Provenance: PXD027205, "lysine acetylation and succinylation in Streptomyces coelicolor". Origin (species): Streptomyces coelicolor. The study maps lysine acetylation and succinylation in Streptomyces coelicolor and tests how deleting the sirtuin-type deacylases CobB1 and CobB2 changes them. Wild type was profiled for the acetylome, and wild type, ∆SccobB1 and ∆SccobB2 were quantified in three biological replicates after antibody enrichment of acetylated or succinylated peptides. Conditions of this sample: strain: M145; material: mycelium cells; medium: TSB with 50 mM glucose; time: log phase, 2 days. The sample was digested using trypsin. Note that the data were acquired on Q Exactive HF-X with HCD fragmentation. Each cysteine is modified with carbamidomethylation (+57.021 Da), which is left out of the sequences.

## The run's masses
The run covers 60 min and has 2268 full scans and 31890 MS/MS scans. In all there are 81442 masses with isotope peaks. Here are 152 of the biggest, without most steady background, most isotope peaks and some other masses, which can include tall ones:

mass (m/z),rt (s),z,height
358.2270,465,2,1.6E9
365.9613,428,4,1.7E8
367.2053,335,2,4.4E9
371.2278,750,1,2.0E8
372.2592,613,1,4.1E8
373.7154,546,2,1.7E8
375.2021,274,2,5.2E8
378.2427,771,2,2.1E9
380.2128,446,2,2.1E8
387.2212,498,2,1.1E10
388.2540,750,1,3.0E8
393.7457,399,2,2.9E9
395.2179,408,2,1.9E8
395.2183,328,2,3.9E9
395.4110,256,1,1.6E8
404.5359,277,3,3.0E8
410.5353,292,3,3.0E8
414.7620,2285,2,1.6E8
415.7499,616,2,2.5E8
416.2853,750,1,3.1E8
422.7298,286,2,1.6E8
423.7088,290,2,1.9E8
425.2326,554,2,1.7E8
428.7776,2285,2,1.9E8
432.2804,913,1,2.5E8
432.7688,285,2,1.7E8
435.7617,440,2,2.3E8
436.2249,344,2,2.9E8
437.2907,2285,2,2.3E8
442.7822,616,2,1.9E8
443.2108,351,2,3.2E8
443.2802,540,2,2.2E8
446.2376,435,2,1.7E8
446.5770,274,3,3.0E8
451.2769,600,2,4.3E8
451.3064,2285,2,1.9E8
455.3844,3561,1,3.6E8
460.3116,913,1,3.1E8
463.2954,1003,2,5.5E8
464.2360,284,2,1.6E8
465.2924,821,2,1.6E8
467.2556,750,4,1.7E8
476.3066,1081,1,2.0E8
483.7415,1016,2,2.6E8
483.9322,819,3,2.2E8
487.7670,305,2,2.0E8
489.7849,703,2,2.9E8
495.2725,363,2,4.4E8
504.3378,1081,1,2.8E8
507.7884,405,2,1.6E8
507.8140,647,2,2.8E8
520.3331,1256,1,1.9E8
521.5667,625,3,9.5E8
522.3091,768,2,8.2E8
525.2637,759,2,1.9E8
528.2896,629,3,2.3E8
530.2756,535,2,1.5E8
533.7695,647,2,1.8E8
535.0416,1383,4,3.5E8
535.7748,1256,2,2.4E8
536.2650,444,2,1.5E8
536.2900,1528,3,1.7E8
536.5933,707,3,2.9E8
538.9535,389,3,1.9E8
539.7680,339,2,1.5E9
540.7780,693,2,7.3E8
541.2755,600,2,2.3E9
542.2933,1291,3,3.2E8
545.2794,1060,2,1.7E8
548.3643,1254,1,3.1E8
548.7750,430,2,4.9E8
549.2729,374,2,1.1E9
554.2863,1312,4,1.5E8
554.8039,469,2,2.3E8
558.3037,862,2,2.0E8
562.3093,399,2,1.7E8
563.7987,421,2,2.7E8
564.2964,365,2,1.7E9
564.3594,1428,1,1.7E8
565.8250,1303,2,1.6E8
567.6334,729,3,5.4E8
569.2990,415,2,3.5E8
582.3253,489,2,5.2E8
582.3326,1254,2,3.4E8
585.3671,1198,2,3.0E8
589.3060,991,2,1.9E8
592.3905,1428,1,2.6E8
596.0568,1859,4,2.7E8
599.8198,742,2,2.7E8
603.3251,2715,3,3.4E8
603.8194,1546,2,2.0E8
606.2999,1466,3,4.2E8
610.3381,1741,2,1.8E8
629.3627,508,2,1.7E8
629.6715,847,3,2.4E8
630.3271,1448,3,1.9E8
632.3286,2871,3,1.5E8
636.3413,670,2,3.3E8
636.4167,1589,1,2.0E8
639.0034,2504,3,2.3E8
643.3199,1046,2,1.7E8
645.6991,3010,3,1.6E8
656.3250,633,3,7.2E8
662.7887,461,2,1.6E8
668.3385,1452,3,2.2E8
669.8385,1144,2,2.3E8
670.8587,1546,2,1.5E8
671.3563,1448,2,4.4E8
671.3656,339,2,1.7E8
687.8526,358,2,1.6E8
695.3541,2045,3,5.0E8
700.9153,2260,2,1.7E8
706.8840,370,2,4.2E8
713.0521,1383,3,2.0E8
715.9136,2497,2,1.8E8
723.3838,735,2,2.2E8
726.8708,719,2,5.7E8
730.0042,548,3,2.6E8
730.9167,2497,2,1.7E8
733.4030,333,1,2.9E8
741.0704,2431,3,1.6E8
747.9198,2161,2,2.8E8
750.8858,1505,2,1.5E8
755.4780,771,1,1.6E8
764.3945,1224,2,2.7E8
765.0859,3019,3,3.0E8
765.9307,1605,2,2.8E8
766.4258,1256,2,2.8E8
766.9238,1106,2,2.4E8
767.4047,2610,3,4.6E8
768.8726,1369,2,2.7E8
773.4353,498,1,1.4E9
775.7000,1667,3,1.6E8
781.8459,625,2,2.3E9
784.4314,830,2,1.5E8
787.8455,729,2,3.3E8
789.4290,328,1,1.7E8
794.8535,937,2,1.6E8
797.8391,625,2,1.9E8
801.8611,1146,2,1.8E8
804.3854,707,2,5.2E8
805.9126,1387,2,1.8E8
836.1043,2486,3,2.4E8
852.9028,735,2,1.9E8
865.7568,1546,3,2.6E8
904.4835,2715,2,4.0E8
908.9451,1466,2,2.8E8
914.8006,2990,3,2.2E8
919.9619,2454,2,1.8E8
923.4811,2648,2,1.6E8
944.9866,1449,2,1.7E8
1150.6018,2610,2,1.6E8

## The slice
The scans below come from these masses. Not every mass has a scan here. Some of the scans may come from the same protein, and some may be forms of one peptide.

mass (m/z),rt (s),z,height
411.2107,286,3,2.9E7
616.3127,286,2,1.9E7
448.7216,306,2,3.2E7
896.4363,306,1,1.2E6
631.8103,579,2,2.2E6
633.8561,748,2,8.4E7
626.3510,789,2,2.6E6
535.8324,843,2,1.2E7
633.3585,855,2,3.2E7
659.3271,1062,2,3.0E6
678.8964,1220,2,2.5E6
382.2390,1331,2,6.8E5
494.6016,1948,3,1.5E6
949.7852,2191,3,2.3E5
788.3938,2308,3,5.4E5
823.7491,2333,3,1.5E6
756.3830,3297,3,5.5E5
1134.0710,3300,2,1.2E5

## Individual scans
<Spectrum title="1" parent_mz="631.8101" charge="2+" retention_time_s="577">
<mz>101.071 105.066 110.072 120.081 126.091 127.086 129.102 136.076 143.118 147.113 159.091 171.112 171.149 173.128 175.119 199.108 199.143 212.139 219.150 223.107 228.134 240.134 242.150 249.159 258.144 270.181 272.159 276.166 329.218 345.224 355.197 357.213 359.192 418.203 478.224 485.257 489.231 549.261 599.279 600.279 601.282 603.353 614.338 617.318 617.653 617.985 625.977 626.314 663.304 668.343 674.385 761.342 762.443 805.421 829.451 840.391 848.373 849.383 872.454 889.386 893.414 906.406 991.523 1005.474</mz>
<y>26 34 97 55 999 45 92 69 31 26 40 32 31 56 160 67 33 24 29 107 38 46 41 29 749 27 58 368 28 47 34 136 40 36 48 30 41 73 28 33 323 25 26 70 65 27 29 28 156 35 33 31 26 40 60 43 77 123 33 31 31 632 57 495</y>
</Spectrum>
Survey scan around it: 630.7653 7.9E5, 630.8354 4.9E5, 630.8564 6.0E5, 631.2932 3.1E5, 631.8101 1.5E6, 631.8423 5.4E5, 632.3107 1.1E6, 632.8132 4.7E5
Annotation:
- 126.091: imm. K(ac)-NH3
- 143.118: imm. K(ac)
- 159.091: imm. W
- 175.119: y(1)
- 240.134: b(2)-H2O
- 258.144: b(2)
- 270.181: internal-K(ac)V
- 276.166: y(2)
- 329.218: a(3)
- 357.213: b(3)
- 478.224: y(4)
- 549.261: y(5)
- 663.304: y(6)
- 849.383: y(7)
- 889.386: y(8)-NH3
- 906.406: y(8)
- 1005.474: y(9)
Top candidate: SK(ac)VGWNASDTR - very strong, 99%
From: Acyl-CoA dehydrogenase (acdH, Q7AKN2)

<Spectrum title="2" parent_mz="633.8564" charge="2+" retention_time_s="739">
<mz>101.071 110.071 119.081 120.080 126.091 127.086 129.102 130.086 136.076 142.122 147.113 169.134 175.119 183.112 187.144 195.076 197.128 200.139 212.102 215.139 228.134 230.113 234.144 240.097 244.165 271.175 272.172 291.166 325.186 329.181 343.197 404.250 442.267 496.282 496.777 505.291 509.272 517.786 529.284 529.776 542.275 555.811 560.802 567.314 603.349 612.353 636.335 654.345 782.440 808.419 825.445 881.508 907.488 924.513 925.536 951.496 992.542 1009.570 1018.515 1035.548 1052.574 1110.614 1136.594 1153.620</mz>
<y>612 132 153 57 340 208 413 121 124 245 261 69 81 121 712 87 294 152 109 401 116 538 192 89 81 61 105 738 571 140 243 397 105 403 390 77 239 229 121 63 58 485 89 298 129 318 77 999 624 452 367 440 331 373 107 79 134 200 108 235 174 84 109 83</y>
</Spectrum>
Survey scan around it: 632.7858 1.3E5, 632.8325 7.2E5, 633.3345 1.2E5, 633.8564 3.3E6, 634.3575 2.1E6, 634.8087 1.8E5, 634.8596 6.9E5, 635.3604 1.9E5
Annotation:
- 101.071: imm. Q
- 129.102: y(1)-H2O
- 130.086: y(1)-NH3
- 136.076: imm. Y
- 147.113: y(1)
- 187.144: a(2)
- 197.128: b(2)-H2O
- 200.139: internal-QV-CO
- 212.102: internal-TQ-H2O
- 215.139: b(2)
- 228.134: internal-QV
- 230.113: internal-TQ
- 234.144: y(2)
- 271.175: internal-VK(carb)
- 291.166: y(3)
- 325.186: b(3)-H2O
- 329.181: internal-TQV
- 343.197: b(3)
- 404.250: y(4)
- 442.267: b(4)
- 517.786: y(9)-H2O(2+)
- 560.802: b(10)(2+)
- 567.314: y(5)
- 636.335: y(6)-H2O
- 654.345: y(6)
- 808.419: y(7)-NH3
- 825.445: y(7)
- 907.488: y(8)-NH3
- 924.513: y(8)
- 1035.548: y(9)-NH3
- 1052.574: y(9)
- 1136.594: y(10)-NH3
- 1153.620: y(10)
Top candidate: ITQVK(carb)SYIGSK - strong, 90%
From: Large ribosomal subunit protein uL30 (rpmD, P46789)

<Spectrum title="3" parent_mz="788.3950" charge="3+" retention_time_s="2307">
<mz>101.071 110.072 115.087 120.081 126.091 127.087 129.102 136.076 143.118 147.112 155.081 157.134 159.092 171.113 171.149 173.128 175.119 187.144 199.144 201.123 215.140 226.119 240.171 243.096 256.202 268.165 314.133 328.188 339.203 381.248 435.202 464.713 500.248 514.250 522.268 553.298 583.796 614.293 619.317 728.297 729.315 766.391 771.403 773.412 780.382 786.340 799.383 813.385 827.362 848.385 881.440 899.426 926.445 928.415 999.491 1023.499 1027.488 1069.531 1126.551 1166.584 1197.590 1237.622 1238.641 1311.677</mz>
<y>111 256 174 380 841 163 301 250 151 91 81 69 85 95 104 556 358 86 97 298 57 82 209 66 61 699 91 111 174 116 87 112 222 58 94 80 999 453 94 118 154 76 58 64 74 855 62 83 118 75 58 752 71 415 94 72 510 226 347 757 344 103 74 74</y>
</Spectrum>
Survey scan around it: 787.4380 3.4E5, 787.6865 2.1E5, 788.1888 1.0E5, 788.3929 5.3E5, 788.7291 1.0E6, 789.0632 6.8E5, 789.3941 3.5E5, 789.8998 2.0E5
Annotation:
- 101.071: imm. Q
- 110.072: imm. H
- 120.081: imm. F
- 126.091: imm. K(ac)-NH3
- 136.076: imm. Y
- 143.118: imm. K(ac)
- 171.113: internal-VA
- 171.149: internal-VV-CO
- 173.128: a(2)
- 175.119: y(1)
- 199.144: internal-VV
- 201.123: b(2)
- 240.171: internal-PK(ac)-CO
- 268.165: internal-PK(ac)
- 339.203: internal-APK(ac)
- 381.248: internal-PK(ac)I
- 464.713: b(8)(2+)
- 514.250: b(9)(2+)
- 553.298: internal-PK(ac)IGD
- 583.796: y(9)(2+)
- 614.293: y(4)
- 619.317: y(10)(2+)
- 729.315: y(5)
- 786.340: y(6)
- 813.385: b(7)
- 899.426: y(7)
- 928.415: b(8)
- 999.491: a(9)
- 1027.488: b(9)
- 1069.531: y(8)
- 1126.551: b(10)
- 1166.584: y(9)
- 1197.590: b(11)
- 1237.622: y(10)
Top candidate: TVEQFAHDVVAPK(ac)IGDFYER - very strong, 99%
From: Acyl-CoA dehydrogenase (acdH, Q7AKN2)

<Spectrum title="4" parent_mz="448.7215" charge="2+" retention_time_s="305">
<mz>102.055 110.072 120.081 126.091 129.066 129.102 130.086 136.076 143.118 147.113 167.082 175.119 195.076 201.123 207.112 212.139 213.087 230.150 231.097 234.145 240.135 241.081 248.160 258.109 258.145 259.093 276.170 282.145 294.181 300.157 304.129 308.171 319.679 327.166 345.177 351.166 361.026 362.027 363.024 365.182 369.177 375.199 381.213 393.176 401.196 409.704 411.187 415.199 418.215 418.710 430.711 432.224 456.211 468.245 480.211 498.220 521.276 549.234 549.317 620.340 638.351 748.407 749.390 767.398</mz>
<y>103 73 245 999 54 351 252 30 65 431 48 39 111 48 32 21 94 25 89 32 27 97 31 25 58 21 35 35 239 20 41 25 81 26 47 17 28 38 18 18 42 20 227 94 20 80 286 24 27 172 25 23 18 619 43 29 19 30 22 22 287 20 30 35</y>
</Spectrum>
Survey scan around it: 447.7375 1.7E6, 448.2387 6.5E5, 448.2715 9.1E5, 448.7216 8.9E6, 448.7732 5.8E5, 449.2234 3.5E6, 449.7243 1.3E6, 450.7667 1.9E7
Annotation:
- 102.055: a(1)
- 120.081: imm. F
- 126.091: imm. K(ac)-NH3
- 129.102: y(1)-H2O
- 130.086: y(1)-NH3
- 143.118: imm. K(ac)
- 147.113: y(1)
- 230.150: internal-K(ac)S-CO
- 231.097: a(2)
- 240.135: internal-K(ac)S-H2O
- 241.081: b(2)-H2O
- 258.145: internal-K(ac)S
- 259.093: b(2)
- 276.170: y(2)-H2O
- 282.145: internal-EK(ac)-H2O
- 294.181: y(2)
- 300.157: internal-EK(ac)
- 319.679: y(5)(2+)
- 327.166: internal-K(ac)SS-H2O
- 345.177: internal-K(ac)SS
- 375.199: y(6)-H2O(2+)
- 381.213: y(3)
- 411.187: b(3)-H2O
- 468.245: y(4)
- 498.220: b(4)-H2O
- 620.340: y(5)-H2O
- 638.351: y(5)
- 767.398: y(6)
Top candidate: EEK(ac)SSFK - very strong, 99%
From: Sugar transporter (SCO5578, Q9ZBQ1)

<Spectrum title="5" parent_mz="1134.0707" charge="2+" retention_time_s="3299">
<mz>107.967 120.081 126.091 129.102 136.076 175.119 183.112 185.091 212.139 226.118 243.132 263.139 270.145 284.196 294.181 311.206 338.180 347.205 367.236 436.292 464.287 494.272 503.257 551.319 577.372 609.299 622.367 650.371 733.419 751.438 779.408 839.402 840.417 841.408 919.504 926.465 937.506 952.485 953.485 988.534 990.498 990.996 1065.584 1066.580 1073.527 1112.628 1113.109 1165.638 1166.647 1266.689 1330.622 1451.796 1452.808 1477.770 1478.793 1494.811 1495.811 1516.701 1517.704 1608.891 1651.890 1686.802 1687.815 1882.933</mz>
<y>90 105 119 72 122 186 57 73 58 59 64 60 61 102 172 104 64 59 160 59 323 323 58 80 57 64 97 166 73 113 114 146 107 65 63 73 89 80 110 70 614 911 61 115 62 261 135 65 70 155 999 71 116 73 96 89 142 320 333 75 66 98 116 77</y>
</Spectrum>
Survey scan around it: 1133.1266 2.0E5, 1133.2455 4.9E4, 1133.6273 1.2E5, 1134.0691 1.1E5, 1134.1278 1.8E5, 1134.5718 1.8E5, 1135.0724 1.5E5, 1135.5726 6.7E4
Annotation:
- 120.081: imm. F
- 126.091: imm. K(ac)-NH3
- 175.119: y(1)
- 183.112: b(2)-H2O
- 270.145: b(3)-H2O
- 294.181: internal-PPV
- 347.205: y(3)
- 367.236: internal-PVK(ac)
- 464.287: internal-PPVK(ac)
- 494.272: y(4)
- 609.299: y(5)
- 733.419: b(7)-H2O
- 751.438: b(7)
- 779.408: y(7)
- 919.504: b(8)-H2O
- 926.465: y(8)
- 937.506: b(8)
- 990.498: y(16)(2+)
- 990.996: y(16)(2+) isotope
- 1073.527: y(9)
- 1330.622: y(11)
- 1516.701: y(12)
- 1517.704: y(12) isotope
- 1686.802: y(13)
- 1687.815: y(13) isotope
- 1882.933: y(15)
Top candidate: ISSPPVK(ac)WPCFFGIDFATR - very strong, 99%
From: Amidophosphoribosyltransferase (purF, Q7AKK3)

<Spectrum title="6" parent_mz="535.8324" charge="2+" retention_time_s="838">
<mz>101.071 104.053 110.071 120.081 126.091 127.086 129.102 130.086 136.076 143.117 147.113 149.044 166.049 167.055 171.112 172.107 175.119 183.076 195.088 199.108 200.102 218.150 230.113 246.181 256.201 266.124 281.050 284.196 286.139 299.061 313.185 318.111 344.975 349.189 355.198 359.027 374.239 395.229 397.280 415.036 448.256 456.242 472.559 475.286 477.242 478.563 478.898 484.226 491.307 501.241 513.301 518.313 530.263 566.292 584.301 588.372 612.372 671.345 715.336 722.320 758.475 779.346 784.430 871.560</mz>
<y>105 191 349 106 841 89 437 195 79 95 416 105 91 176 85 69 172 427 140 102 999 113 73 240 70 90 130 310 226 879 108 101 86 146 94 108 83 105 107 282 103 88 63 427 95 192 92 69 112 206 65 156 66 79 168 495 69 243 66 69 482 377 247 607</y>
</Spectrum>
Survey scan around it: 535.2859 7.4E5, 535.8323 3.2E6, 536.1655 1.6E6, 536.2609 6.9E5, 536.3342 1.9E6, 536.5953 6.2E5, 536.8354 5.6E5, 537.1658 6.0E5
Annotation:
- 101.071: imm. Q
- 126.091: imm. K(ac)-NH3
- 129.102: y(1)-H2O
- 130.086: y(1)-NH3
- 143.117: imm. K(ac)
- 147.113: y(1)
- 172.107: a(2)
- 183.076: b(2)-NH3
- 200.102: b(2)
- 246.181: y(2)
- 313.185: b(3)
- 374.239: y(3)
- 397.280: internal-LK(ac)I
- 475.286: y(4)
- 491.307: y(8)-H2O(2+)
- 513.301: internal-K(ac)ITQ
- 588.372: y(5)
- 758.475: y(6)
- 871.560: y(7)
Top candidate: AQLK(ac)ITQVK - very strong, 99%
From: Large ribosomal subunit protein uL30 (rpmD, P46789)

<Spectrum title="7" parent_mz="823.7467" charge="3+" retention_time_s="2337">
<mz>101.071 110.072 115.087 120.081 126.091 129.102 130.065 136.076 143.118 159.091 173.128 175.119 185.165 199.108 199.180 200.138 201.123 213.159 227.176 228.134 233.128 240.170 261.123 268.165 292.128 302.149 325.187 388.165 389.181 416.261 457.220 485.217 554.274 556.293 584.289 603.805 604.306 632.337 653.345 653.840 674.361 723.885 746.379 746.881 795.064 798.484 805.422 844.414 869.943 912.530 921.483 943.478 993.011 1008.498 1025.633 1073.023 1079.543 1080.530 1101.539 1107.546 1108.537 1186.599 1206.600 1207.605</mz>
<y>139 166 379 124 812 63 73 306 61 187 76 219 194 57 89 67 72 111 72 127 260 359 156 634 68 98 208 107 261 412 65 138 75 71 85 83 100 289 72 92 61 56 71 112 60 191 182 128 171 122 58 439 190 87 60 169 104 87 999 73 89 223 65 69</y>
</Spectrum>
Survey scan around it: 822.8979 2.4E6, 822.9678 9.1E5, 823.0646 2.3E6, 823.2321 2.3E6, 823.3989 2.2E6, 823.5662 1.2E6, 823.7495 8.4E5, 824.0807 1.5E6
Annotation:
- 120.081: imm. F
- 126.091: imm. K(ac)-NH3
- 136.076: imm. Y
- 143.118: imm. K(ac)
- 175.119: y(1)
- 200.138: internal-K(ac)G-CO
- 228.134: internal-K(ac)G
- 240.170: a(2)
- 268.165: b(2)
- 325.187: b(3)
- 388.165: internal-K(ac)GC
- 416.261: y(4)
- 457.220: a(4)
- 485.217: b(4)
- 556.293: a(5)
- 584.289: b(5)
- 632.337: y(6)
- 674.361: y(12)(2+)
- 723.885: y(13)(2+)
- 805.422: y(14)(2+)
- 844.414: y(8)
- 869.943: y(15)(2+)
- 943.478: y(16)(2+)
- 993.011: y(17)(2+)
- 1073.023: y(18)(2+)
- 1101.539: y(19)(2+)
- 1186.599: y(20)(2+)
Top candidate: PK(ac)GCVFEYVYLARPDTDIAGR - very strong, 99%
From: Amidophosphoribosyltransferase (purF, Q7AKK3)

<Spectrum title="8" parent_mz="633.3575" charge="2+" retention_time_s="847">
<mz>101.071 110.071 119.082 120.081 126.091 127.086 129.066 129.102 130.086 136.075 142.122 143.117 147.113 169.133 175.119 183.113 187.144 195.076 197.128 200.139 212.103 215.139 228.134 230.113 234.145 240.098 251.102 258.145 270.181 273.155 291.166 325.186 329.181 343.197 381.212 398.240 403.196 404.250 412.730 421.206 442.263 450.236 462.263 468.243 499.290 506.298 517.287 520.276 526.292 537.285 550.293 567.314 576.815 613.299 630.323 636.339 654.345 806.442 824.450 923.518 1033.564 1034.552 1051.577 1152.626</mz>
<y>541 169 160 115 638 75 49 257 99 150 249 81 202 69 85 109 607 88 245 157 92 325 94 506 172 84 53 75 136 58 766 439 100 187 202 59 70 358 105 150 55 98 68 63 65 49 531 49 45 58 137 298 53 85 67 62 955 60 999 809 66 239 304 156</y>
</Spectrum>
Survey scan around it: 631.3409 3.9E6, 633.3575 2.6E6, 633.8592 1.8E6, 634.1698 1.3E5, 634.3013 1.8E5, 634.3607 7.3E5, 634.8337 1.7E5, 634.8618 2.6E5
Compared with scan 2, the neutral mass is about 1.00 Da lighter. Recurring here: scan 2's b(3), b(4), y(1), y(2), y(3), y(4), y(5) and y(6). Moved by the same mass: scan 2's y(7) to 824.450, y(8) to 923.518, y(9) to 1051.577, y(10) to 1152.626.
Annotation:
- 101.071: imm. Q
- 126.091: imm. K(ac)-NH3
- 129.102: y(1)-H2O
- 130.086: y(1)-NH3
- 136.075: imm. Y
- 143.117: imm. K(ac)
- 147.113: y(1)
- 187.144: a(2)
- 197.128: b(2)-H2O
- 200.139: internal-QV-CO
- 212.103: internal-TQ-H2O
- 215.139: b(2)
- 228.134: internal-QV
- 230.113: internal-TQ
- 234.145: y(2)
- 251.102: internal-SY
- 258.145: internal-K(ac)S
- 270.181: internal-VK(ac)
- 273.155: y(3)-H2O
- 291.166: y(3)
- 325.186: b(3)-H2O
- 329.181: internal-TQV
- 343.197: b(3)
- 398.240: internal-QVK(ac)
- 403.196: internal-K(ac)SY-H2O
- 404.250: y(4)
- 412.730: y(7)(2+)
- 421.206: internal-K(ac)SY
- 442.263: b(4)
- 462.263: y(8)(2+)
- 499.290: internal-TQVK(ac)
- 517.287: y(9)-H2O(2+)
- 520.276: internal-VK(ac)SY
- 526.292: y(9)(2+)
- 567.314: y(5)
- 576.815: y(10)(2+)
- 636.339: y(6)-H2O
- 654.345: y(6)
- 806.442: y(7)-H2O
- 824.450: y(7)
- 923.518: y(8)
- 1033.564: y(9)-H2O
- 1034.552: y(9)-NH3
- 1051.577: y(9)
- 1152.626: y(10)
Top candidate: ITQVK(ac)SYIGSK - very strong, 99%
From: Large ribosomal subunit protein uL30 (rpmD, P46789)

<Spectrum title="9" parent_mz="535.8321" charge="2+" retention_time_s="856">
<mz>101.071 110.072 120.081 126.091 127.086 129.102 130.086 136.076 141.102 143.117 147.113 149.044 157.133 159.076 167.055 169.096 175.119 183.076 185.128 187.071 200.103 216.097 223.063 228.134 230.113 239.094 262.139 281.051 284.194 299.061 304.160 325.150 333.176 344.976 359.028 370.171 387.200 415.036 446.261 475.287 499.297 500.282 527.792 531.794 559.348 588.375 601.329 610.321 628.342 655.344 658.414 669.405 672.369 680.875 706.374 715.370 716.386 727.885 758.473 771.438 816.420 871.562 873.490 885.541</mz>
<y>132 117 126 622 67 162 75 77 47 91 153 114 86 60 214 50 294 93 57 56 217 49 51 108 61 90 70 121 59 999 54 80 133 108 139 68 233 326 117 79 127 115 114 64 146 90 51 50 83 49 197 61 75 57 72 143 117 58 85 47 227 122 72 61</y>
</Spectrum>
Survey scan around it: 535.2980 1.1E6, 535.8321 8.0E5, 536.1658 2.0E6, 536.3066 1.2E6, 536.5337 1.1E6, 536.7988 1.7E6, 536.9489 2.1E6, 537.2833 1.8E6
Same precursor as scan 6 and at about the same time. Shared peaks include that scan's b(2), y(1), y(4), y(5), y(6) and y(7).
Annotation:
- 101.071: imm. Q
- 126.091: imm. K(ac)-NH3
- 129.102: y(1)-H2O
- 130.086: y(1)-NH3
- 143.117: imm. K(ac)
- 147.113: y(1)
- 183.076: b(2)-NH3
- 200.103: b(2)
- 475.287: y(4)
- 588.375: y(5)
- 758.473: y(6)
- 871.562: y(7)
Top candidate: AQLK(ac)ITQVK - strong, 90%
From: Large ribosomal subunit protein uL30 (rpmD, P46789)

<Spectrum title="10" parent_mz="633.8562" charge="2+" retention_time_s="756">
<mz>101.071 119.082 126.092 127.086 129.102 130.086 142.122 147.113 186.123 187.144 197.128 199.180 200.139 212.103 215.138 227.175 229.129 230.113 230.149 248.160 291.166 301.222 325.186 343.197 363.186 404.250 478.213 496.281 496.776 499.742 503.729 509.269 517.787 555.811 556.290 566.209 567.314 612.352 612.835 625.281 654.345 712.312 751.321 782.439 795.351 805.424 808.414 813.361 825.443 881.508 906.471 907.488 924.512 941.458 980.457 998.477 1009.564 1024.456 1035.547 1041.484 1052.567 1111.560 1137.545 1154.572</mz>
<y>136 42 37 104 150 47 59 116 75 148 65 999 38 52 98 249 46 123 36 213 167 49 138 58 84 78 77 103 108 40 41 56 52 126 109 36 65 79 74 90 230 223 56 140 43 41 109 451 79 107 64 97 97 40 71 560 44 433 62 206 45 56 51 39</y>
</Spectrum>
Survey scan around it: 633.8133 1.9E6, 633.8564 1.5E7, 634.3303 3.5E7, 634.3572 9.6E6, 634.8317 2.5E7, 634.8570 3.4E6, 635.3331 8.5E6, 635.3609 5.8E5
Same precursor as scan 2 and at about the same time. Shared peaks include that scan's y(1), y(3), y(4), y(5), y(6), y(7), y(8) and y(9).
Annotation:
- 101.071: imm. Q
- 129.102: y(1)-H2O
- 130.086: y(1)-NH3
- 147.113: y(1)
- 187.144: a(2)
- 197.128: b(2)-H2O
- 215.138: b(2)
- 291.166: y(3)
- 325.186: b(3)-H2O
- 343.197: b(3)
- 404.250: y(4)
- 517.787: y(9)-H2O(2+)
- 567.314: y(5)
- 654.345: y(6)
- 808.414: y(7)-NH3
- 825.443: y(7)
- 907.488: y(8)-NH3
- 924.512: y(8)
- 1035.547: y(9)-NH3
- 1052.567: y(9)
Top candidate: ITQVK(carb)SYIGSK - strong, 90%
From: Large ribosomal subunit protein uL30 (rpmD, P46789)

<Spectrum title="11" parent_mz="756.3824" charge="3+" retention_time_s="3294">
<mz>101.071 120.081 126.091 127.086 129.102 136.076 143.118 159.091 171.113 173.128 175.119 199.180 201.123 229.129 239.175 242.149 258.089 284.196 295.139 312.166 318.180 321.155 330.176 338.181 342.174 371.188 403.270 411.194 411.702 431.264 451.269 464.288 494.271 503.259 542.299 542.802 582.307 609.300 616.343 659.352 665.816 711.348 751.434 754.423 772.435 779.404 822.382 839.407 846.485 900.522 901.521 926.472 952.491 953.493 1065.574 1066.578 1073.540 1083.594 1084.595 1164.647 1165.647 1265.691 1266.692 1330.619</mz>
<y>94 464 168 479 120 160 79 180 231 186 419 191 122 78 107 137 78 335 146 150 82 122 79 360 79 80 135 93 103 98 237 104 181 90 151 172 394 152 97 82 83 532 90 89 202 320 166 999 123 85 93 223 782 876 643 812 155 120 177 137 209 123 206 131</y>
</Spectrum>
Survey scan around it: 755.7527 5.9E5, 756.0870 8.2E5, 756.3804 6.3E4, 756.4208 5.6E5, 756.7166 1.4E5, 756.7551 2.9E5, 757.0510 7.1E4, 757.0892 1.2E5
Same neutral mass as scan 5, at another charge and at about the same time. Recurring here: scan 5's b(7), y(1), y(4), y(5), y(7), y(8), y(9) and y(11).
Annotation:
- 120.081: imm. F
- 126.091: imm. K(ac)-NH3
- 143.118: imm. K(ac)
- 159.091: imm. W
- 173.128: a(2)
- 175.119: y(1)
- 201.123: b(2)
- 330.176: y(3)-NH3
- 494.271: y(4)
- 609.300: y(5)
- 665.816: y(11)(2+)
- 751.434: b(7)
- 779.404: y(7)
- 926.472: y(8)
- 1073.540: y(9)
- 1330.619: y(11)
Top candidate: ISSPPVK(ac)WPCFFGIDFATR - very strong, 99%
From: Amidophosphoribosyltransferase (purF, Q7AKK3)

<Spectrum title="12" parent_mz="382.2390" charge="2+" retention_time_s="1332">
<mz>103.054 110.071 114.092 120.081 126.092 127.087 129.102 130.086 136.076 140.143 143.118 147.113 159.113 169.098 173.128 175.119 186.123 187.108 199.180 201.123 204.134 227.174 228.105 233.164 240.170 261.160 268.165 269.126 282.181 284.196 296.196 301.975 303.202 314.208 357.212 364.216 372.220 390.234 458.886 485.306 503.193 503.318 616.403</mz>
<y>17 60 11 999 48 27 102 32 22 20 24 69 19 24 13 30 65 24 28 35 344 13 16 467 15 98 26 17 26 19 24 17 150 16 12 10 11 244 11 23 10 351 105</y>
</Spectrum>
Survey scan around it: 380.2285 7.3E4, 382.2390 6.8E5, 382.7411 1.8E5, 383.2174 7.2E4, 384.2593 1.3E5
Annotation:
- 120.081: imm. F
- 129.102: y(1)-H2O
- 130.086: y(1)-NH3
- 147.113: y(1)
- 173.128: internal-IS-CO
- 186.123: y(2)-H2O
- 187.108: y(2)-NH3
- 199.180: internal-LI-CO
- 201.123: internal-IS
- 204.134: y(2)
- 227.174: internal-LI
- 233.164: a(2)
- 261.160: b(2)
- 296.196: internal-LIS-H2O
- 303.202: y(3)
- 314.208: internal-LIS
- 357.212: internal-ISVG
- 372.220: y(4)-H2O
- 390.234: y(4)
- 485.306: y(5)-H2O
- 503.318: y(5)
- 616.403: y(6)
Top candidate: FLISVGK - very strong, 99%
From: Sugar transporter (SCO5578, Q9ZBQ1)

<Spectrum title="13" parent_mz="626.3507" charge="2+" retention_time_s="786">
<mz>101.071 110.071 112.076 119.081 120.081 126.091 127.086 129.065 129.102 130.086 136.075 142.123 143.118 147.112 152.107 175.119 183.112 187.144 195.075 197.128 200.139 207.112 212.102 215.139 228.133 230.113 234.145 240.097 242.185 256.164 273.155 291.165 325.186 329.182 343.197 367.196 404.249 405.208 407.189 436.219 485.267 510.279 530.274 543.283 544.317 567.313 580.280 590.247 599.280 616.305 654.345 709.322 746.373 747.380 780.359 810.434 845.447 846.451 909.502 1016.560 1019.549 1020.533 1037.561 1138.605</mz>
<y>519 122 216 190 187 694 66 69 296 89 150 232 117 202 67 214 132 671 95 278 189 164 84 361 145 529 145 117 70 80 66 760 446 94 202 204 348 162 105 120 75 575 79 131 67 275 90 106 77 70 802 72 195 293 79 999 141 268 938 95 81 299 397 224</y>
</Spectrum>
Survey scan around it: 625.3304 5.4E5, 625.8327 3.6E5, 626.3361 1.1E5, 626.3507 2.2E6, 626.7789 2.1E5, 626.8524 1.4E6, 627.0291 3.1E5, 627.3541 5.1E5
Compared with scan 8, this peptide measures about 14.01 Da lighter. The peaks in common include that scan's b(2), b(3), y(1), y(2), y(3), y(4), y(5) and y(6). Shifted by that mass: that scan's y(7) to 810.434, y(8) to 909.502, y(9) to 1037.561, y(10) to 1138.605.
Annotation:
- 101.071: imm. Q
- 129.102: y(1)-H2O
- 130.086: y(1)-NH3
- 136.075: imm. Y
- 147.112: y(1)
- 187.144: a(2)
- 197.128: b(2)-H2O
- 200.139: internal-QV-CO
- 212.102: internal-TQ-H2O
- 215.139: b(2)
- 228.133: internal-QV
- 230.113: internal-TQ
- 234.145: y(2)
- 256.164: internal-VK(fo)
- 273.155: y(3)-H2O
- 291.165: y(3)
- 325.186: b(3)-H2O
- 329.182: internal-TQV
- 343.197: b(3)
- 404.249: y(4)
- 407.189: internal-K(fo)SY
- 485.267: internal-TQVK(fo)
- 510.279: y(9)-H2O(2+)
- 567.313: y(5)
- 654.345: y(6)
- 810.434: y(7)
- 909.502: y(8)
- 1019.549: y(9)-H2O
- 1020.533: y(9)-NH3
- 1037.561: y(9)
- 1138.605: y(10)
Top candidate: ITQVK(fo)SYIGSK - strong, 90%
From: Large ribosomal subunit protein uL30 (rpmD, P46789)

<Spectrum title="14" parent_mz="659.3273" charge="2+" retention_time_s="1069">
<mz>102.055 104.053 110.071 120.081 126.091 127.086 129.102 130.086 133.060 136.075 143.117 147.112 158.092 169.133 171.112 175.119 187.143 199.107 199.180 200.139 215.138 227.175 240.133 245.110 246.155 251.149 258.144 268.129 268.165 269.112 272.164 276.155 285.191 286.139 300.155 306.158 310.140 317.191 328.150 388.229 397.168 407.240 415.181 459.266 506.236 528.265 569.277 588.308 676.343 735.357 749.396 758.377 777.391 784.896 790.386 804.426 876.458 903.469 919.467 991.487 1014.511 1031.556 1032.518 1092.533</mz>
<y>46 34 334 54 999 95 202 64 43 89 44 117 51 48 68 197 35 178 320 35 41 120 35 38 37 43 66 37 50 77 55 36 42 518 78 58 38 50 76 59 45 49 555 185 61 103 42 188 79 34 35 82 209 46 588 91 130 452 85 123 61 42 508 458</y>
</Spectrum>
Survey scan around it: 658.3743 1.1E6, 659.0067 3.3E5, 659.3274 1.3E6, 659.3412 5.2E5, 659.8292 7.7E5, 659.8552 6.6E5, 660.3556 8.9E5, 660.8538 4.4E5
Annotation:
- 102.055: imm. E
- 104.053: imm. M
- 126.091: imm. K(ac)-NH3
- 143.117: imm. K(ac)
- 158.092: y(1)-NH3
- 175.119: y(1)
- 246.155: y(2)
- 258.144: a(2)
- 268.129: b(2)-H2O
- 269.112: b(2)-NH3
- 286.139: b(2)
- 300.155: internal-K(ac)E
- 317.191: y(3)
- 388.229: y(4)
- 397.168: b(3)-H2O
- 415.181: b(3)
- 459.266: y(5)
- 528.265: b(4)
- 588.308: y(6)
- 790.386: y(8)
- 903.469: y(9)
- 1032.518: y(10)
Top candidate: DK(ac)ELMAEAAAAR - very strong, 99%
From: 6-phosphogluconolactonase (pgl, Q9XAB7)

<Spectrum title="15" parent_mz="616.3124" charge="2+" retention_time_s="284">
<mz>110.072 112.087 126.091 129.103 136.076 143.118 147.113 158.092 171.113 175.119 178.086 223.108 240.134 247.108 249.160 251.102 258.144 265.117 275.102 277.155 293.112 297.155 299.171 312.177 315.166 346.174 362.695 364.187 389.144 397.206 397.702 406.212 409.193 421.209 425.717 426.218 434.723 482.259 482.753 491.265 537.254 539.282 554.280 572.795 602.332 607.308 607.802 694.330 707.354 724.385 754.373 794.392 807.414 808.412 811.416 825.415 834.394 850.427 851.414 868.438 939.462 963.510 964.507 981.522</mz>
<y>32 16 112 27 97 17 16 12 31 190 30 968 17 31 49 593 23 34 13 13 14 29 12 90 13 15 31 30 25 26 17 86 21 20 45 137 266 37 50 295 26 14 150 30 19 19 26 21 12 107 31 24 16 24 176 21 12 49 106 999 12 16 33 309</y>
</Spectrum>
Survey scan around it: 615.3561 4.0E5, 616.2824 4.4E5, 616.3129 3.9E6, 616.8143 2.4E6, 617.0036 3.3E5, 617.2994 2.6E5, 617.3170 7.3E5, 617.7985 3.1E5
Annotation:
- 110.072: imm. H
- 112.087: imm. R-NH3
- 126.091: imm. K(ac)-NH3
- 136.076: imm. Y
- 143.118: imm. K(ac)
- 158.092: y(1)-NH3
- 171.113: internal-IG
- 175.119: y(1)
- 223.108: a(2)
- 240.134: internal-SK(ac)-H2O
- 249.160: internal-YI-CO
- 251.102: b(2)
- 258.144: internal-SK(ac)
- 277.155: internal-YI
- 297.155: internal-GSK(ac)-H2O
- 299.171: internal-K(ac)Q
- 312.177: y(2)
- 315.166: internal-GSK(ac)
- 346.174: b(3)-H2O
- 362.695: y(5)(2+)
- 364.187: b(3)
- 397.206: y(6)-H2O(2+)
- 397.702: y(6)-NH3(2+)
- 406.212: y(6)(2+)
- 409.193: y(3)-NH3
- 421.209: b(4)
- 425.717: y(7)-H2O(2+)
- 426.218: y(3)
- 434.723: y(7)(2+)
- 482.259: y(8)-H2O(2+)
- 482.753: y(8)-NH3(2+)
- 491.265: y(8)(2+)
- 537.254: y(4)-NH3
- 554.280: y(4)
- 572.795: y(9)(2+)
- 607.308: prec-H2O(2+)
- 607.802: prec-NH3(2+)
- 707.354: y(5)-NH3
- 724.385: y(5)
- 794.392: y(6)-NH3
- 811.416: y(6)
- 850.427: y(7)-H2O
- 851.414: y(7)-NH3
- 868.438: y(7)
- 963.510: y(8)-H2O
- 981.522: y(8)
Top candidate: SYIGSK(ac)QNHR - very strong, 99%
From: Large ribosomal subunit protein uL30 (rpmD, P46789)

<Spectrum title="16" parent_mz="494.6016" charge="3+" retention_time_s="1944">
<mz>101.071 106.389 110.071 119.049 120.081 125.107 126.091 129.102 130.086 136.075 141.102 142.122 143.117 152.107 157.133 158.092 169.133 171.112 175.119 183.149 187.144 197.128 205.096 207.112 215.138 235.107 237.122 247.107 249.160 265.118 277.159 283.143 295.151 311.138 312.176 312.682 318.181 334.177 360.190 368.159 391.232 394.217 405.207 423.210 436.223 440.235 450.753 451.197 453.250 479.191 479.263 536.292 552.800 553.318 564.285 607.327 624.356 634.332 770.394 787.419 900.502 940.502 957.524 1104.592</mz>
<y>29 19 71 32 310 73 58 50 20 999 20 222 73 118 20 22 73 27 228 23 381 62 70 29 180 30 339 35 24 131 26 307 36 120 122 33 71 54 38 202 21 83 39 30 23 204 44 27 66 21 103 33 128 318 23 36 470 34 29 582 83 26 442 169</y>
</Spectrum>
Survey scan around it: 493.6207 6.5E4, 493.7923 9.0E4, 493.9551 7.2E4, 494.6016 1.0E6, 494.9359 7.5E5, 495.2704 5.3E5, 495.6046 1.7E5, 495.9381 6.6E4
Annotation:
- 101.071: imm. Q
- 110.071: imm. H
- 120.081: imm. F
- 136.075: imm. Y
- 143.117: internal-GL-CO
- 158.092: y(1)-NH3
- 171.112: internal-GL
- 175.119: y(1)
- 187.144: a(2)
- 197.128: b(2)-H2O
- 205.096: internal-FG
- 207.112: internal-YA-CO
- 215.138: b(2)
- 235.107: internal-YA
- 237.122: internal-TY-CO
- 247.107: internal-TY-H2O
- 265.118: internal-TY
- 283.143: internal-YF-CO
- 295.151: y(2)-NH3
- 311.138: internal-YF
- 312.176: y(2)
- 312.682: y(5)(2+)
- 318.181: internal-FGL
- 334.177: internal-GLY
- 360.190: b(3)-H2O
- 368.159: internal-YFG
- 394.217: y(6)(2+)
- 423.210: y(3)-NH3
- 440.235: y(3)
- 450.753: y(7)(2+)
- 479.263: y(8)(2+)
- 536.292: y(4)-NH3
- 552.800: y(9)(2+)
- 553.318: y(4)
- 564.285: b(5)-H2O
- 607.327: y(5)-NH3
- 624.356: y(5)
- 634.332: y(10)(2+)
- 770.394: y(6)-NH3
- 787.419: y(6)
- 900.502: y(7)
- 940.502: y(8)-NH3
- 957.524: y(8)
- 1104.592: y(9)
Top candidate: LTYFGLYALQHR - very strong, 99%
From: Amidophosphoribosyltransferase (purF, Q7AKK3)

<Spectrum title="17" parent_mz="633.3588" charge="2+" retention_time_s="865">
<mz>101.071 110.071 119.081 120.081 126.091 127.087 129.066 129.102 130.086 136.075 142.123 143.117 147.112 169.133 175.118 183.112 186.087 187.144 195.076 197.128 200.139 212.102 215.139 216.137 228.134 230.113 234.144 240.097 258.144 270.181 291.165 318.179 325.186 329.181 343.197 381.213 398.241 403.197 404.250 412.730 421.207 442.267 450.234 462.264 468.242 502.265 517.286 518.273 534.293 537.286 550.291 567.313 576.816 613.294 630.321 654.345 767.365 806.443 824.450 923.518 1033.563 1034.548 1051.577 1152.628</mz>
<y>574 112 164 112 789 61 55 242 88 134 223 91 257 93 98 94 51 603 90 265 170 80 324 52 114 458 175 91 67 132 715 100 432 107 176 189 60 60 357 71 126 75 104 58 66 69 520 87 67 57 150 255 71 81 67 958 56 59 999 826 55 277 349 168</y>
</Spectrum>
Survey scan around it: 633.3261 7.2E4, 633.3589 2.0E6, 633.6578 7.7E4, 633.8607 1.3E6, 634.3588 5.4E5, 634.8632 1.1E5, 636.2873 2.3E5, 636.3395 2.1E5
Same precursor as scan 8 and at about the same time. The peaks in common include scan 8's y(6), y(7), y(7)(2+), y(8), y(8)(2+), y(9), y(10) and y(10)(2+).
Annotation:
- 101.071: imm. Q
- 126.091: imm. K(ac)-NH3
- 129.102: y(1)-H2O
- 130.086: y(1)-NH3
- 136.075: imm. Y
- 143.117: imm. K(ac)
- 147.112: y(1)
- 187.144: a(2)
- 197.128: b(2)-H2O
- 200.139: internal-QV-CO
- 212.102: internal-TQ-H2O
- 215.139: b(2)
- 216.137: y(2)-H2O
- 228.134: internal-QV
- 230.113: internal-TQ
- 234.144: y(2)
- 258.144: internal-K(ac)S
- 270.181: internal-VK(ac)
- 291.165: y(3)
- 325.186: b(3)-H2O
- 329.181: internal-TQV
- 343.197: b(3)
- 398.241: internal-QVK(ac)
- 403.197: internal-K(ac)SY-H2O
- 404.250: y(4)
- 412.730: y(7)(2+)
- 421.207: internal-K(ac)SY
- 442.267: b(4)
- 462.264: y(8)(2+)
- 517.286: y(9)-H2O(2+)
- 534.293: internal-K(ac)SYI
- 550.291: y(5)-NH3
- 567.313: y(5)
- 576.816: y(10)(2+)
- 654.345: y(6)
- 806.443: y(7)-H2O
- 824.450: y(7)
- 923.518: y(8)
- 1033.563: y(9)-H2O
- 1034.548: y(9)-NH3
- 1051.577: y(9)
- 1152.628: y(10)
Top candidate: ITQVK(ac)SYIGSK - very strong, 99%
From: Large ribosomal subunit protein uL30 (rpmD, P46789)

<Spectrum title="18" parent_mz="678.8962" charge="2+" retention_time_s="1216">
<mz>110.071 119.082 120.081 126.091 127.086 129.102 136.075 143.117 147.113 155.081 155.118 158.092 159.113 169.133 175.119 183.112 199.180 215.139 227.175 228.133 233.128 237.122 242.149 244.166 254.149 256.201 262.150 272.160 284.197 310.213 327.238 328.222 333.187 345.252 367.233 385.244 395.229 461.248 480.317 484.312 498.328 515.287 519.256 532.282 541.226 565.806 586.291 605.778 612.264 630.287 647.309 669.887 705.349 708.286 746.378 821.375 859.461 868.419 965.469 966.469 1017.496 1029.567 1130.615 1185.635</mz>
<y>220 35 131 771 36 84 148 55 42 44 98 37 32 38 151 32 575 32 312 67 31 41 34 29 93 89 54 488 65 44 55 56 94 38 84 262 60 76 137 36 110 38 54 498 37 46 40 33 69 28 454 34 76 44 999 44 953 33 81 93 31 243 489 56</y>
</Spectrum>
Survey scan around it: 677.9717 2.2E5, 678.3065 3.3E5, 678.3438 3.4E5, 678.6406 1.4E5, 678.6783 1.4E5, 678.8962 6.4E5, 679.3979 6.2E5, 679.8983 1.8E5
Annotation:
- 126.091: imm. K(ac)-NH3
- 143.117: imm. K(ac)
- 158.092: y(1)-NH3
- 175.119: y(1)
- 199.180: a(2)
- 215.139: internal-IT
- 227.175: b(2)
- 244.166: internal-TK(ac)-CO
- 254.149: internal-TK(ac)-H2O
- 256.201: internal-K(ac)I-CO
- 262.150: y(2)
- 272.160: internal-TK(ac)
- 284.197: internal-K(ac)I
- 310.213: b(3)-H2O
- 328.222: b(3)
- 333.187: y(3)
- 367.233: internal-ITK(ac)-H2O
- 385.244: internal-ITK(ac)
- 461.248: y(4)
- 480.317: b(4)-H2O
- 484.312: internal-TK(ac)IV
- 498.328: b(4)
- 515.287: y(9)(2+)
- 532.282: y(5)
- 565.806: y(10)(2+)
- 630.287: y(6)-NH3
- 647.309: y(6)
- 669.887: prec-H2O(2+)
- 746.378: y(7)
- 859.461: y(8)
- 1029.567: y(9)
- 1130.615: y(10)
Top candidate: LITK(ac)IVDAQASR - very strong, 99%
From: 6-phosphogluconolactonase (pgl, Q9XAB7)

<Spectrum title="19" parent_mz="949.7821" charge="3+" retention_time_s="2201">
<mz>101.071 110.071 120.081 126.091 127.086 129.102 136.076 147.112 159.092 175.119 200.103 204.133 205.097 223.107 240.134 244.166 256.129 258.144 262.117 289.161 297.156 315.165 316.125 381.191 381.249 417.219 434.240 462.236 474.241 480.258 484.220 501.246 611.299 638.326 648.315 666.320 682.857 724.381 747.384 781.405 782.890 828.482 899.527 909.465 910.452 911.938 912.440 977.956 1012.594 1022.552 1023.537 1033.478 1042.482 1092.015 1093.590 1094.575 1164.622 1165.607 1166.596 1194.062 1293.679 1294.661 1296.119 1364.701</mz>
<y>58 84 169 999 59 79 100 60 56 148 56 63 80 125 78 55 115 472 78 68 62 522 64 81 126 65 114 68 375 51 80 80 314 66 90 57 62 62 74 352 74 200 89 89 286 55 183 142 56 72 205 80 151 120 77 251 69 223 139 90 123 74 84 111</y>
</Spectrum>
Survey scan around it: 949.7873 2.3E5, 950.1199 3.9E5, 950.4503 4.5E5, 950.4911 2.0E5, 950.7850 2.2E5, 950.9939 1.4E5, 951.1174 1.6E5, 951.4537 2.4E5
Annotation: none made
Top candidate: none found

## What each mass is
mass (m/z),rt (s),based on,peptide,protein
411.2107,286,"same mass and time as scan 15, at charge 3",SYIGSK(ac)QNHR,rpmD
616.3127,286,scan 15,SYIGSK(ac)QNHR,rpmD
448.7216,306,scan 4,EEK(ac)SSFK,Sugar transporter (Q9ZBQ1)
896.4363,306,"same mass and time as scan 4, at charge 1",EEK(ac)SSFK,Sugar transporter (Q9ZBQ1)
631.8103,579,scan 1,SK(ac)VGWNASDTR,acdH
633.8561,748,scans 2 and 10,ITQVK(carb)SYIGSK,rpmD
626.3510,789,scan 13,ITQVK(fo)SYIGSK,rpmD
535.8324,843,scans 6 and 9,AQLK(ac)ITQVK,rpmD
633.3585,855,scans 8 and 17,ITQVK(ac)SYIGSK,rpmD
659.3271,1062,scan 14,DK(ac)ELMAEAAAAR,pgl
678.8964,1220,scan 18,LITK(ac)IVDAQASR,pgl
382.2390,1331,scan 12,FLISVGK,Sugar transporter (Q9ZBQ1)
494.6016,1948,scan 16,LTYFGLYALQHR,purF
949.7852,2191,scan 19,unlabelled,-
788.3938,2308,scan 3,TVEQFAHDVVAPK(ac)IGDFYER,acdH
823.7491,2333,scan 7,PK(ac)GCVFEYVYLARPDTDIAGR,purF
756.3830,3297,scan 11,ISSPPVK(ac)WPCFFGIDFATR,purF
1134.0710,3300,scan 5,ISSPPVK(ac)WPCFFGIDFATR,purF

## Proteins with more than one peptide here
- Scans 1 and 3: 2 peptides of Acyl-CoA dehydrogenase (acdH, Q7AKN2). These scans cover residues 15-34 and 205-215 of its 386 residues.
- Scans 2, 6, 8, 9, 10, 13, 15 and 17: 3 peptides of Large ribosomal subunit protein uL30 (rpmD, P46789). These scans cover residues 2-20 of its 60 residues.
- Scans 4 and 12: 2 peptides of Sugar transporter (SCO5578, Q9ZBQ1). These scans cover residues 217-223 and 255-261 of its 472 residues.
- Scans 5, 7, 11 and 16: 3 peptides of Amidophosphoribosyltransferase (purF, Q7AKK3). These scans cover residues 60-71, 287-307 and 427-445 of its 530 residues.
- Scans 14 and 18: 2 peptides of 6-phosphogluconolactonase (pgl, Q9XAB7). These scans cover residues 12-35 of its 261 residues.